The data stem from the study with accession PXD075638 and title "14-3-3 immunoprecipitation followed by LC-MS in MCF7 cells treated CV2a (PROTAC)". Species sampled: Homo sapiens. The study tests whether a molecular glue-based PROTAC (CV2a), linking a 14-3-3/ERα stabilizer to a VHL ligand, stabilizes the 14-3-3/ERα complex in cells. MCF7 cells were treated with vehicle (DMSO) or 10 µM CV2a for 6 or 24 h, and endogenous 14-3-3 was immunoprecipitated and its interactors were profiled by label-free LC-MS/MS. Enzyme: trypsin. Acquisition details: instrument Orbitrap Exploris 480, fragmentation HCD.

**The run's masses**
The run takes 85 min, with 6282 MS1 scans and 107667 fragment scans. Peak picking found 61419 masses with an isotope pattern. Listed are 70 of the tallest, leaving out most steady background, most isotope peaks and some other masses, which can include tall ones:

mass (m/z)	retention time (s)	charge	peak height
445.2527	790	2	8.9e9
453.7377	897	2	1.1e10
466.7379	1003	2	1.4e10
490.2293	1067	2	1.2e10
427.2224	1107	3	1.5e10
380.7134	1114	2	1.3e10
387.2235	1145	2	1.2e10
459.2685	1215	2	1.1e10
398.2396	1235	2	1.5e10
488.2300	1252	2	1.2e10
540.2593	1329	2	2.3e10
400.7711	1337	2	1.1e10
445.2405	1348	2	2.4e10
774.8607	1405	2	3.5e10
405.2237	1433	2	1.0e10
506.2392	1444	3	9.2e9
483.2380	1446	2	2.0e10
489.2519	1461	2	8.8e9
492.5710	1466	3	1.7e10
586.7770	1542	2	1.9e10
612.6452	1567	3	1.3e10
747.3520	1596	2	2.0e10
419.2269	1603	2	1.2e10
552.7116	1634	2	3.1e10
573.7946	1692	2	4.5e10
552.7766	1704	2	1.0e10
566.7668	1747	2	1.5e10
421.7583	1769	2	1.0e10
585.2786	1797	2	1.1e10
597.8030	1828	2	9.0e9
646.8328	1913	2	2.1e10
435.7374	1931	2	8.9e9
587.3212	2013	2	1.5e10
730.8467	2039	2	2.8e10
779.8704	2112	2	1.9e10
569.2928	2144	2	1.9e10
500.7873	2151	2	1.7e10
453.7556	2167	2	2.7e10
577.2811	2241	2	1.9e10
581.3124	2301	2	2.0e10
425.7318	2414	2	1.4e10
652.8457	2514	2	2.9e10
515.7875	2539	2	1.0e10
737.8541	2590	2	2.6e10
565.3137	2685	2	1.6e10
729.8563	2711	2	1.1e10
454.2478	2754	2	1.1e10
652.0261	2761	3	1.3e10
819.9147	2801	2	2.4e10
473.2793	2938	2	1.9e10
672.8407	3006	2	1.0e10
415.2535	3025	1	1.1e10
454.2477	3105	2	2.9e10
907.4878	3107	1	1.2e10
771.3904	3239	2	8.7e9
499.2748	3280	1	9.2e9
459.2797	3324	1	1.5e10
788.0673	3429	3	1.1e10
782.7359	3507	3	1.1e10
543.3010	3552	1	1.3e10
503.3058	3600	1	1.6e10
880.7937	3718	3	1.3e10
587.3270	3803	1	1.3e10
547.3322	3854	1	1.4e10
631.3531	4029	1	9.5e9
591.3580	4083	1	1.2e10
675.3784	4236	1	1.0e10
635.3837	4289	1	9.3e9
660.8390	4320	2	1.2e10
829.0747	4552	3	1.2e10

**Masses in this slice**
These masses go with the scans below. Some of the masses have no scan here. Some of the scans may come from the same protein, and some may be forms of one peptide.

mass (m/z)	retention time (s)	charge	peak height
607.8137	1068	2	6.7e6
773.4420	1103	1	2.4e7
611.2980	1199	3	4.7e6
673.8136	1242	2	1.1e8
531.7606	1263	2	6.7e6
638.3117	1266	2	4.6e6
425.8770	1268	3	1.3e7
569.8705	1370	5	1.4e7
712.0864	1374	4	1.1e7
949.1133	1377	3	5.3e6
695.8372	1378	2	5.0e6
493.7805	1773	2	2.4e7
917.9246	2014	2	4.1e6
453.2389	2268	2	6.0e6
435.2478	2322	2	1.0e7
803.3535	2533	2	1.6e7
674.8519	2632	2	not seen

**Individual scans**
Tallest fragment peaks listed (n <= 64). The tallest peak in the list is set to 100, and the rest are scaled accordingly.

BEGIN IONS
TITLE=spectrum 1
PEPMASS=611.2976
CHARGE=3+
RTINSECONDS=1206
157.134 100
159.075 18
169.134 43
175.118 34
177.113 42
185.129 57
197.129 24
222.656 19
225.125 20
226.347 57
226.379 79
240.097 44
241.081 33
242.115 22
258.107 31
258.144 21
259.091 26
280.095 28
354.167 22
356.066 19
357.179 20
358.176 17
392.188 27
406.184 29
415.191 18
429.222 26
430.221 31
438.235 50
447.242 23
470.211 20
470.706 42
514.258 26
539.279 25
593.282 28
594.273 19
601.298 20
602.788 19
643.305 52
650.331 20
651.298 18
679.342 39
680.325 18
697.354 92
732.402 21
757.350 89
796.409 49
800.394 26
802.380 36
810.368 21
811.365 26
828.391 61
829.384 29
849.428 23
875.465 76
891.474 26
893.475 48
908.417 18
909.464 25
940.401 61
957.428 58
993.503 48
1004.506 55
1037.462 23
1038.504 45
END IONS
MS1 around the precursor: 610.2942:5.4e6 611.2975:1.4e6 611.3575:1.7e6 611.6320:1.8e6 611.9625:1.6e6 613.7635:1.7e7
Best candidate: LREDENAE[Dehydrated]PVGTTYQK (uncertain); alternatively LREDENAEPVGT[Dehydrated]TYQK (outside chance)
Protein: Drebrin (DBN1, Q16643), if the peptide is right
Annotated peaks, taking the likeliest candidate: 258.144 is y2-17, 406.184 is b7-17(2+), 438.235 is y3, 447.242 is y8(2+), 470.211 is b8(2+), 514.258 is b4, 539.279 is y4, 643.305 is b5, 651.298 is y12-17(2+), 679.342 is y6-18, 680.325 is y6-17, 697.354 is y6, 757.350 is b6, 800.394 is a7, 810.368 is b7-18, 811.365 is b7-17, 828.391 is b7, 875.465 is y8-18, 893.475 is y8, 1004.506 is y9

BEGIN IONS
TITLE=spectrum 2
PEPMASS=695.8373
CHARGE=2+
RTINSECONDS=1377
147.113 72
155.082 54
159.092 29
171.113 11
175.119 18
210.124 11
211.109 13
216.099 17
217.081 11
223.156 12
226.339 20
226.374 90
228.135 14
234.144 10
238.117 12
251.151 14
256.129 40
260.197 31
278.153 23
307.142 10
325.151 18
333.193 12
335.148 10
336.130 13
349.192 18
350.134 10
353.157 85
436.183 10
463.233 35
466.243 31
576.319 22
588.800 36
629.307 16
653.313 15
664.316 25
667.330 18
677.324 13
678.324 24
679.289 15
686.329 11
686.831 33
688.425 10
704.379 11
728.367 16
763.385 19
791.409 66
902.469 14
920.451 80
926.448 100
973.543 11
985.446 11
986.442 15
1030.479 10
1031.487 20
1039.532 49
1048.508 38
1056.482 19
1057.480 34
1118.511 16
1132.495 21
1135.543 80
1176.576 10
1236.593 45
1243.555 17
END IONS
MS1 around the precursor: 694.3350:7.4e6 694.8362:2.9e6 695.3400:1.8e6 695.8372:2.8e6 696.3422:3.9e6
Best candidate: GPTSQESQLNAMK (secure)
Protein: Integrator complex subunit 12 (INTS12, Q96CB8)
Annotated peaks: 147.113 is y1, 155.082 is b2, 216.099 is internal SQ, 217.081 is internal ES, 228.135 is a3, 238.117 is b3-18, 256.129 is b3, 278.153 is y2, 325.151 is b4-18, 349.192 is y3, 463.233 is y4, 576.319 is y5, 667.330 is y12(2+), 686.831 is precursor-18(2+), 704.379 is y6, 791.409 is y7, 920.451 is y8, 1031.487 is y9-17, 1048.508 is y9, 1118.511 is y10-17, 1135.543 is y10, 1236.593 is y11

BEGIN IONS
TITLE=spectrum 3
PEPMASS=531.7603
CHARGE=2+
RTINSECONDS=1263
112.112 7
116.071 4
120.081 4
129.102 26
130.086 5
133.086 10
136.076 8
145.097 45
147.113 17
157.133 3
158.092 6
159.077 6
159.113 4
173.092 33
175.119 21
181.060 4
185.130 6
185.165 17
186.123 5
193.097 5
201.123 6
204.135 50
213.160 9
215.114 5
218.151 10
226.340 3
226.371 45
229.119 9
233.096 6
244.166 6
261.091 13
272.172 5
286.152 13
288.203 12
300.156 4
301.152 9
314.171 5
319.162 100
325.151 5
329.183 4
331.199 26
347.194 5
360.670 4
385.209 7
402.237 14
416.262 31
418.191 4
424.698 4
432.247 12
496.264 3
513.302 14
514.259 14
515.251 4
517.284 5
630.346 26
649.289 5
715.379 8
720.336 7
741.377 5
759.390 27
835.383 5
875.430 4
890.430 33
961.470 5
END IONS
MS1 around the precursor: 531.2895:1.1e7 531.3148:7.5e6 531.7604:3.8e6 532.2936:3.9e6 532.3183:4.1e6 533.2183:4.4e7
Best candidate: TAMEVEAPSK (secure)
Protein: Uncharacterized protein C11orf98 (C11orf98, E9PRG8)
Annotated peaks: 129.102 is y1-18, 130.086 is y1-17, 145.097 is a2, 147.113 is y1, 173.092 is b2, 300.156 is internal VEA, 314.171 is y3-17, 331.199 is y3, 385.209 is y4-17, 402.237 is y4, 630.346 is y6, 741.377 is y7-18, 759.390 is y7, 890.430 is y8, 961.470 is y9

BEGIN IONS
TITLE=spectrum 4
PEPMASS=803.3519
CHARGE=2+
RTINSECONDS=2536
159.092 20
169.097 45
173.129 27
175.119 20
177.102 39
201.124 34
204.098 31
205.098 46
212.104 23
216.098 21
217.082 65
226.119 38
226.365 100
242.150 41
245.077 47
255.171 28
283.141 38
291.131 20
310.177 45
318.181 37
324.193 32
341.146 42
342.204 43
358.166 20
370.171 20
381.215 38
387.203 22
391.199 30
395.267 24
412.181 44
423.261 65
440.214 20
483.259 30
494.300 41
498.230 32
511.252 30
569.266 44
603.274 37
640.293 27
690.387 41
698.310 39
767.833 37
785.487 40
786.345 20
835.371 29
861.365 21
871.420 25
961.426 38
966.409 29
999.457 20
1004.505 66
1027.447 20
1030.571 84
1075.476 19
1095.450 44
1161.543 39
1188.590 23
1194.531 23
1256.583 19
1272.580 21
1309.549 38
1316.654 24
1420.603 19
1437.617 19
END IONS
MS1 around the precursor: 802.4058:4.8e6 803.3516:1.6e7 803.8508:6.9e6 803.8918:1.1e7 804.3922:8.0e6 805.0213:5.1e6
Best candidate: APQDVEMKDLEDES (secure)
Protein: Uncharacterized protein C11orf98 (C11orf98, E9PRG8)
Annotated peaks: 169.097 is b2, 217.082 is y2-18, 341.146 is internal PQD, 412.181 is b4, 440.214 is internal PQDV, 483.259 is a5, 511.252 is b5, 640.293 is b6, 767.833 is y13(2+), 835.371 is y7, 966.409 is y8, 1095.450 is y9, 1194.531 is y10, 1256.583 is b11, 1309.549 is y11, 1437.617 is y12

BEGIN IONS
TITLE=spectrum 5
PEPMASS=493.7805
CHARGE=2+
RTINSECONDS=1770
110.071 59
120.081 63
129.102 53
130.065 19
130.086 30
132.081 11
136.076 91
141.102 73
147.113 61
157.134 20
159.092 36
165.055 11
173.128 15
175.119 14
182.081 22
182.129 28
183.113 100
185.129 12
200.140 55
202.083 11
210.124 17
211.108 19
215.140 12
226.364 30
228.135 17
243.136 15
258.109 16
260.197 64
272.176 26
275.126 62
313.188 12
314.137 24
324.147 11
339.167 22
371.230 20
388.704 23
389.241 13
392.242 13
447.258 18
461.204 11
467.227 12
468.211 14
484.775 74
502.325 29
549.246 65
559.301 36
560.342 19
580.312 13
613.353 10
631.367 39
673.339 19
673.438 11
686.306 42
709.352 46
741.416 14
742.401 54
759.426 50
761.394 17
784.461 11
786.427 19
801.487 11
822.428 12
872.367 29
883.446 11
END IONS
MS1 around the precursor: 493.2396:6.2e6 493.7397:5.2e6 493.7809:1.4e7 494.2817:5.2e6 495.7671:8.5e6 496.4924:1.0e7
Best candidate: QVQELELK (secure)
Protein: Carboxyl-terminal PDZ ligand of neuronal nitric oxide synthase protein (NOS1AP, O75052)
Annotated peaks: 129.102 is y1-18, 130.086 is y1-17, 147.113 is y1, 200.140 is a2, 210.124 is b2-18, 211.108 is b2-17, 228.135 is b2, 260.197 is y2, 339.167 is b3-17, 371.230 is y3-18, 389.241 is y3, 467.227 is b4-18, 468.211 is b4-17, 484.775 is precursor-18(2+), 502.325 is y4, 580.312 is b5-18, 613.353 is y5-18, 631.367 is y5, 709.352 is b6-18, 741.416 is y6-18, 742.401 is y6-17, 759.426 is y6

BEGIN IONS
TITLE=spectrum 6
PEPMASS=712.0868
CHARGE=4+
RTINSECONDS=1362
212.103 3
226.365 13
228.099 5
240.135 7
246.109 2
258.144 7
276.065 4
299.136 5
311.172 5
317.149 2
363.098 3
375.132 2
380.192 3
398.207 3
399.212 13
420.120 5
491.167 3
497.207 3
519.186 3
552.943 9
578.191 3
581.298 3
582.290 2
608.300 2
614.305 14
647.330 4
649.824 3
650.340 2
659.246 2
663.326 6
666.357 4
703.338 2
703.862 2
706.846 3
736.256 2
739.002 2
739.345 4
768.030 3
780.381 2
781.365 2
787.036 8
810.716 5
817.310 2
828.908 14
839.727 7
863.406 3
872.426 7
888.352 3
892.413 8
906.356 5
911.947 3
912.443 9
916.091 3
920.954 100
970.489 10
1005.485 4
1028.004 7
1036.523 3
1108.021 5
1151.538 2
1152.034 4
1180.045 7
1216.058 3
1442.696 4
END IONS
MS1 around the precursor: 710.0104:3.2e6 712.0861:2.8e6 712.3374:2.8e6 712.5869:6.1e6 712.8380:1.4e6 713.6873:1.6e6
Best candidate: VASASAGSC[Carbamidomethyl]DVPSPFNHRPGSHLDSHR (secure)
Protein: Drebrin (DBN1, Q16643)
Annotated peaks: 228.099 is internal SAS-18, 240.135 is b3-18, 246.109 is internal SAS, 258.144 is b3, 276.065 is internal C[Carbamidomethyl]D, 311.172 is b4-18, 363.098 is internal SC[Carbamidomethyl]D, 375.132 is internal C[Carbamidomethyl]DV, 398.207 is b5-18, 399.212 is y3, 420.120 is internal GSC[Carbamidomethyl]D, 497.207 is y4-17, 552.943 is y14(3+), 581.298 is y10(2+), 614.305 is y16(3+), 647.330 is y17(3+), 649.824 is y11(2+), 706.846 is y12(2+), 739.002 is y19(3+), 768.030 is y20(3+), 780.381 is y13(2+), 787.036 is y21(3+), 810.716 is y22(3+), 828.908 is y14(2+), 839.727 is y23(3+), 863.406 is y24(3+), 872.426 is y15(2+), 888.352 is b10-18, 892.413 is y25(3+), 906.356 is b10, 911.947 is y16-18(2+), 912.443 is y16-17(2+), 916.091 is y26(3+), 920.954 is y16(2+), 970.489 is y17(2+), 1005.485 is y9, 1028.004 is y18(2+), 1108.021 is y19(2+), 1151.538 is y20(2+), 1152.034 is y20(2+) iso1, 1180.045 is y21(2+)

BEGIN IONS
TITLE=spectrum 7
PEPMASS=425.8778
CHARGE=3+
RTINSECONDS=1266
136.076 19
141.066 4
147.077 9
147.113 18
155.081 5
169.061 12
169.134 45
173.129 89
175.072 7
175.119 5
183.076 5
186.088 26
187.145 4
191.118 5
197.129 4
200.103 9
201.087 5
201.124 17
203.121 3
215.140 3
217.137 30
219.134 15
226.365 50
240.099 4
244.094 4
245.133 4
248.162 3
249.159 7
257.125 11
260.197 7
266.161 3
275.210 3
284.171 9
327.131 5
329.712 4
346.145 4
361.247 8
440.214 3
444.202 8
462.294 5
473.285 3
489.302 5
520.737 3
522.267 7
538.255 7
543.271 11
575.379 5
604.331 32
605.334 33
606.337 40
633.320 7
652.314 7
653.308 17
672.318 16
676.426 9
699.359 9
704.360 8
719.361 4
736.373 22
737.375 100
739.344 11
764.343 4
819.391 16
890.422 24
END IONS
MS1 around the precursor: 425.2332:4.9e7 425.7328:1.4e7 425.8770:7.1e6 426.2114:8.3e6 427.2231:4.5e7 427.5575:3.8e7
Best candidate: TVGQAFEVC[Carbamidomethyl]HK (secure)
Protein: Carboxyl-terminal PDZ ligand of neuronal nitric oxide synthase protein (NOS1AP, O75052)
Annotated peaks: 147.113 is y1, 173.129 is a2, 201.124 is b2, 257.125 is internal GQA, 266.161 is y2-18, 284.171 is y2, 440.214 is b5-17, 444.202 is y3, 538.255 is y9(2+), 543.271 is y4, 672.318 is y5, 819.391 is y6, 890.422 is y7

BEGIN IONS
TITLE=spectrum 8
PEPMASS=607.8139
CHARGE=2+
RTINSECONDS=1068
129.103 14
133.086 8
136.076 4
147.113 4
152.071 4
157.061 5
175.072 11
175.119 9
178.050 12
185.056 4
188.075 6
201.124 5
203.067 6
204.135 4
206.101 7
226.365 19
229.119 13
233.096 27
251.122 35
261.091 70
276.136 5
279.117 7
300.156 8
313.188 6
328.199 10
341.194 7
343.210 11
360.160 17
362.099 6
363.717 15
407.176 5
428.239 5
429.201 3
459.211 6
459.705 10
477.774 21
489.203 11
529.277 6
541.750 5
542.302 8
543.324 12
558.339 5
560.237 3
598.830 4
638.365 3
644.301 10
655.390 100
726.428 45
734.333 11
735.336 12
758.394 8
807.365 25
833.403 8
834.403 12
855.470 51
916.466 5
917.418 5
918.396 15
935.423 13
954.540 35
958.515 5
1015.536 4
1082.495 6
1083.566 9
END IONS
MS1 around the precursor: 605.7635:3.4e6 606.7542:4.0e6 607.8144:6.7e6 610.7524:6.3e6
Best candidate: MEVEAPSKPAR (secure)
Protein: Uncharacterized protein C11orf98 (C11orf98, E9PRG8)
Annotated peaks: 175.119 is y1, 201.124 is internal EV-28, 229.119 is internal EV, 233.096 is a2, 261.091 is b2, 300.156 is internal VEA, 313.188 is internal PSK, 328.199 is y6(2+), 343.210 is y3, 360.160 is b3, 363.717 is y7(2+), 428.239 is y8(2+), 429.201 is internal EVEA, 477.774 is y9(2+), 489.203 is b4, 558.339 is y5, 560.237 is b5, 638.365 is y6-17, 655.390 is y6, 726.428 is y7, 855.470 is y8, 954.540 is y9

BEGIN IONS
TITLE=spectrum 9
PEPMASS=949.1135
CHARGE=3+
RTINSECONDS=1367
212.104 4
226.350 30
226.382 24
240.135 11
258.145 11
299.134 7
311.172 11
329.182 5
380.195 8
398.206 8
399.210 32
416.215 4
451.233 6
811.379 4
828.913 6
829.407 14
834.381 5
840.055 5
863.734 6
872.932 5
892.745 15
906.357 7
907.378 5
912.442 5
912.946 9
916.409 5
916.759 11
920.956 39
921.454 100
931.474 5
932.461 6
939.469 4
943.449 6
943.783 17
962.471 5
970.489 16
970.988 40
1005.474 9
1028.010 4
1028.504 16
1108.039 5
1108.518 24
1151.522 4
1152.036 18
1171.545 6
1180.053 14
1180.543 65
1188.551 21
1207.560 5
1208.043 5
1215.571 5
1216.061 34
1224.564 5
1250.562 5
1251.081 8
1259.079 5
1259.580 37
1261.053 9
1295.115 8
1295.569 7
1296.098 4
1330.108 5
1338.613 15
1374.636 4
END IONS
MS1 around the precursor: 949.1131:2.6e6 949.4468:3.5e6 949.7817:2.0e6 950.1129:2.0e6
The same neutral mass as scan 6, at another charge and at about the same time. The peaks in common include that scan's y3, y9, y14(2+), y16(2+), y17(2+), y18(2+), y20(2+) and y21(2+).
Best candidate: VASASAGSC[Carbamidomethyl]DVPSPFNHRPGSHLDSHR (probable)
Protein: Drebrin (DBN1, Q16643)
Annotated peaks: 240.135 is b3-18, 258.145 is b3, 311.172 is b4-18, 329.182 is b4, 398.206 is b5-18, 399.210 is y3, 416.215 is b5, 828.913 is y14(2+), 834.381 is y7-17, 906.357 is b10, 912.442 is y16-17(2+), 912.946 is y16-17(2+) iso1, 920.956 is y16(2+), 943.449 is precursor-17(3+), 943.783 is precursor-17(3+) iso1, 970.489 is y17(2+), 1005.474 is y9, 1028.010 is y18(2+), 1151.522 is y20(2+), 1171.545 is y21-17(2+), 1180.053 is y21(2+), 1215.571 is y22(2+), 1250.562 is y23-17(2+), 1259.079 is y23(2+)

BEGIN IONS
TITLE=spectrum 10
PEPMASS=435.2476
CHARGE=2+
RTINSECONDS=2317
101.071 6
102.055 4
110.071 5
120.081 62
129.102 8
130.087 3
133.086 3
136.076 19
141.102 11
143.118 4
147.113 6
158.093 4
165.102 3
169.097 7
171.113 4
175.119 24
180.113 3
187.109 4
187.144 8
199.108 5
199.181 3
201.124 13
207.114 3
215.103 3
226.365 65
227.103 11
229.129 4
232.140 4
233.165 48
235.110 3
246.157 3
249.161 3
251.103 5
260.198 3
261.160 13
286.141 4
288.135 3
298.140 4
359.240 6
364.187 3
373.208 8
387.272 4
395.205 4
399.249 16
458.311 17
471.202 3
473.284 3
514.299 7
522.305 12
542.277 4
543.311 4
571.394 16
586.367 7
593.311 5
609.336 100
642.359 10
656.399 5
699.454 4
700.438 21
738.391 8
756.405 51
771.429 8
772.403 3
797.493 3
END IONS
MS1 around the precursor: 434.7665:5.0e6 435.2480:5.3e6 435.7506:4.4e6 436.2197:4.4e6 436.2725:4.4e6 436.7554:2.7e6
Best candidate: IFSYIAR (secure)
Protein: Carboxyl-terminal PDZ ligand of neuronal nitric oxide synthase protein (NOS1AP, O75052)
Annotated peaks: 120.081 is immonium F, 136.076 is immonium Y, 158.093 is y1-17, 175.119 is y1, 207.114 is internal FS-28, 229.129 is y2-17, 233.165 is a2, 235.110 is internal FS, 246.157 is y2, 251.103 is internal SY, 261.160 is b2, 359.240 is y3, 364.187 is internal SYI, 522.305 is y4, 609.336 is y5, 738.391 is y6-18, 756.405 is y6
Looks chimeric with: APELALVR (2+), giving 169.097 is b2, 298.140 is b3, 387.272 is y3, 458.311 is y4, 571.394 is y5, 700.438 is y6, 797.493 is y7

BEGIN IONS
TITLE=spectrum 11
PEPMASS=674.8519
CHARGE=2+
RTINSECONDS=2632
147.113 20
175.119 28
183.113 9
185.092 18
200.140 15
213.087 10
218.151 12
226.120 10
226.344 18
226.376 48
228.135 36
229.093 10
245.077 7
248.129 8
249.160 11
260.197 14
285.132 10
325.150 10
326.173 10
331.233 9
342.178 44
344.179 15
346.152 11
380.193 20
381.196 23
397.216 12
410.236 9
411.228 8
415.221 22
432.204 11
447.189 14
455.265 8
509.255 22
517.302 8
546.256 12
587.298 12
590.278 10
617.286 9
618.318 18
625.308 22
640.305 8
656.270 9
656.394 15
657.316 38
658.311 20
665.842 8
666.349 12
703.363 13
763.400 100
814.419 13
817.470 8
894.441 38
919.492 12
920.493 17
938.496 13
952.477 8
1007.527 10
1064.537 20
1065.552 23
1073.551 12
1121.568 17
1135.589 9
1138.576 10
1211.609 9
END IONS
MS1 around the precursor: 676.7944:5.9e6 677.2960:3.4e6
Best candidate: INNLMPGYEVAK (secure)
Protein: Ceramide glucosyltransferase (UGCG, Q16739)
Annotated peaks: 147.113 is y1, 200.140 is a2, 218.151 is y2, 228.135 is b2, 325.150 is b3-17, 342.178 is b3, 447.189 is internal PGYE, 455.265 is b4, 546.256 is internal PGYEV, 665.842 is precursor-18(2+), 666.349 is y6, 763.400 is y7, 894.441 is y8, 1007.527 is y9, 1121.568 is y10

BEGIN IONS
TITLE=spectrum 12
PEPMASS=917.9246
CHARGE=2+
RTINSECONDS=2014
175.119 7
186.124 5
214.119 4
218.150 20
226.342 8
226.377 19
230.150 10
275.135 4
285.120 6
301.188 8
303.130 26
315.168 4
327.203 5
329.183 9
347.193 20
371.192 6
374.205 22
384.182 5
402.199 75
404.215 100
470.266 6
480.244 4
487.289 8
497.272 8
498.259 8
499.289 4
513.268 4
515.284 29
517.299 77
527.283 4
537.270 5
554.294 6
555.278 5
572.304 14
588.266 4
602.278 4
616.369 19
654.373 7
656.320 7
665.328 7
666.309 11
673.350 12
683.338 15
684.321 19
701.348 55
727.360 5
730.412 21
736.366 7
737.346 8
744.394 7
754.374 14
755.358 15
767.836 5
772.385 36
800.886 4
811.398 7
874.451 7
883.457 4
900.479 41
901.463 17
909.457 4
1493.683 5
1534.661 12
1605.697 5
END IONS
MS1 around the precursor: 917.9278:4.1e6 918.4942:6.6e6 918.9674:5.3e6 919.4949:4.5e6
Best candidate: TKAPQDVEMKDLEDES (uncertain)
Protein: Uncharacterized protein C11orf98 (C11orf98, E9PRG8), if the peptide is right
Annotated peaks: 230.150 is b2, 301.188 is b3, 767.836 is y13(2+), 800.886 is b14(2+), 1534.661 is y13, 1605.697 is y14

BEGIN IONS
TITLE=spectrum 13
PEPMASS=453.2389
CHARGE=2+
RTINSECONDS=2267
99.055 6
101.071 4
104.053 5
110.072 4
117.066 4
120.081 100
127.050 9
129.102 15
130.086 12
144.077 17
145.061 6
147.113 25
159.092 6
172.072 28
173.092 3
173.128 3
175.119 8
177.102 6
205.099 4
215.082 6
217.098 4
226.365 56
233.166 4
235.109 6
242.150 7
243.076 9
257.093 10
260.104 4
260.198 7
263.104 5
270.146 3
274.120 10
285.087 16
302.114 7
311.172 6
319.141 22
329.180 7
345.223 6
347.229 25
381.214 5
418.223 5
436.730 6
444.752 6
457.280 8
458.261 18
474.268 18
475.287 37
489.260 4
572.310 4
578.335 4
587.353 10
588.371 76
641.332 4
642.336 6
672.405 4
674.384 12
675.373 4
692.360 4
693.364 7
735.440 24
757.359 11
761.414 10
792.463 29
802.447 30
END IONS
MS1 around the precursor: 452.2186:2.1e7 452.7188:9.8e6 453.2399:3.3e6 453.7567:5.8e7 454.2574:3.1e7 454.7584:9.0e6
Best candidate: GSSSLEAVR (probable)
Protein: Isoform 5 of Tropomyosin alpha-1 chain (TPM1, P09493-5)
Annotated peaks: 117.066 is a2, 127.050 is b2-18, 145.061 is b2, 175.119 is y1, 329.180 is y6-17(2+), 345.223 is y3, 381.214 is y7(2+), 474.268 is y4, 587.353 is y5, 674.384 is y6, 761.414 is y7

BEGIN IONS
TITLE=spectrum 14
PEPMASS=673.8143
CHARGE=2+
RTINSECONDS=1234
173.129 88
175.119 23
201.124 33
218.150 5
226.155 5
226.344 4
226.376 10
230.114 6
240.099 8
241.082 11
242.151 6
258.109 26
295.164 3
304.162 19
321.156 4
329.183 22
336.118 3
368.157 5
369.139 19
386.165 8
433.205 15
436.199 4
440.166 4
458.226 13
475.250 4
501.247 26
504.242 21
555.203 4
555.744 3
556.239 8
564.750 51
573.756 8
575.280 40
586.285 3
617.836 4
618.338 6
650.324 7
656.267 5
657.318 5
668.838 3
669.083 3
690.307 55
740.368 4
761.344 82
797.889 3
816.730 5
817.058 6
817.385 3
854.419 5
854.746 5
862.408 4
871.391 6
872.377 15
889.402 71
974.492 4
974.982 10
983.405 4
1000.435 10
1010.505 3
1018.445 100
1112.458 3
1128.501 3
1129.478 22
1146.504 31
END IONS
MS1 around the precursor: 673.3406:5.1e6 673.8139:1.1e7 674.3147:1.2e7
Best candidate: SLQEQADAAEER (secure)
Protein: Isoform 5 of Tropomyosin alpha-1 chain (TPM1, P09493-5)
Annotated peaks: 173.129 is a2, 175.119 is y1, 201.124 is b2, 230.114 is internal QE-28, 240.099 is internal QE-18, 242.151 is internal LQ, 258.109 is internal QE, 304.162 is y2, 329.183 is b3, 368.157 is internal QEQ-18, 386.165 is internal QEQ, 433.205 is y3, 436.199 is y8-18(2+), 458.226 is b4, 504.242 is y4, 564.750 is y10-18(2+), 573.756 is y10(2+), 575.280 is y5, 586.285 is b5, 657.318 is b6, 690.307 is y6, 761.344 is y7, 871.391 is y8-18, 872.377 is y8-17, 889.402 is y8, 1000.435 is y9-18, 1018.445 is y9, 1128.501 is y10-18, 1129.478 is y10-17, 1146.504 is y10

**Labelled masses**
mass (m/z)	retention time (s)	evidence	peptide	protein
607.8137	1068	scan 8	MEVEAPSKPAR	C11orf98
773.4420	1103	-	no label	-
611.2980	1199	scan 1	LREDENAE[Dehydrated]PVGTTYQK (uncertain)	DBN1, if the peptide is right
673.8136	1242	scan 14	SLQEQADAAEER	TPM1
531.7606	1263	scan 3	TAMEVEAPSK	C11orf98
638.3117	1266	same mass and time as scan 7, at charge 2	TVGQAFEVC[Carbamidomethyl]HK	NOS1AP
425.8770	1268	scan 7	TVGQAFEVC[Carbamidomethyl]HK	NOS1AP
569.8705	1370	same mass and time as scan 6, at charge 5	VASASAGSC[Carbamidomethyl]DVPSPFNHRPGSHLDSHR	DBN1
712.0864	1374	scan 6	VASASAGSC[Carbamidomethyl]DVPSPFNHRPGSHLDSHR	DBN1
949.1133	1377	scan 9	VASASAGSC[Carbamidomethyl]DVPSPFNHRPGSHLDSHR	DBN1
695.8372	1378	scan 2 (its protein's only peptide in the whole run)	GPTSQESQLNAMK	INTS12 (rests on one peptide)
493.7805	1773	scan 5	QVQELELK	NOS1AP
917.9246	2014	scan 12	TKAPQDVEMKDLEDES (uncertain)	C11orf98, if the peptide is right
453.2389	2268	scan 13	GSSSLEAVR	TPM1
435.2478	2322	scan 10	IFSYIAR	NOS1AP
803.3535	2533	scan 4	APQDVEMKDLEDES	C11orf98
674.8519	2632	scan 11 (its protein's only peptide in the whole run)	INNLMPGYEVAK	UGCG (rests on one peptide)

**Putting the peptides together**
- Scans 3, 4 and 8: 3 peptides of Uncharacterized protein C11orf98 (C11orf98, E9PRG8). These scans cover residues 84-96 and 110-123 of its 123 residues. Scan 12 may belong here too.
- Scans 5, 7 and 10: 3 peptides of Carboxyl-terminal PDZ ligand of neuronal nitric oxide synthase protein (NOS1AP, O75052). These scans cover residues 128-134, 160-170 and 355-362 of its 506 residues.
- Scans 13 and 14: 2 peptides of Isoform 5 of Tropomyosin alpha-1 chain (TPM1, P09493-5). These scans cover residues 3-11 and 16-27 of its 245 residues.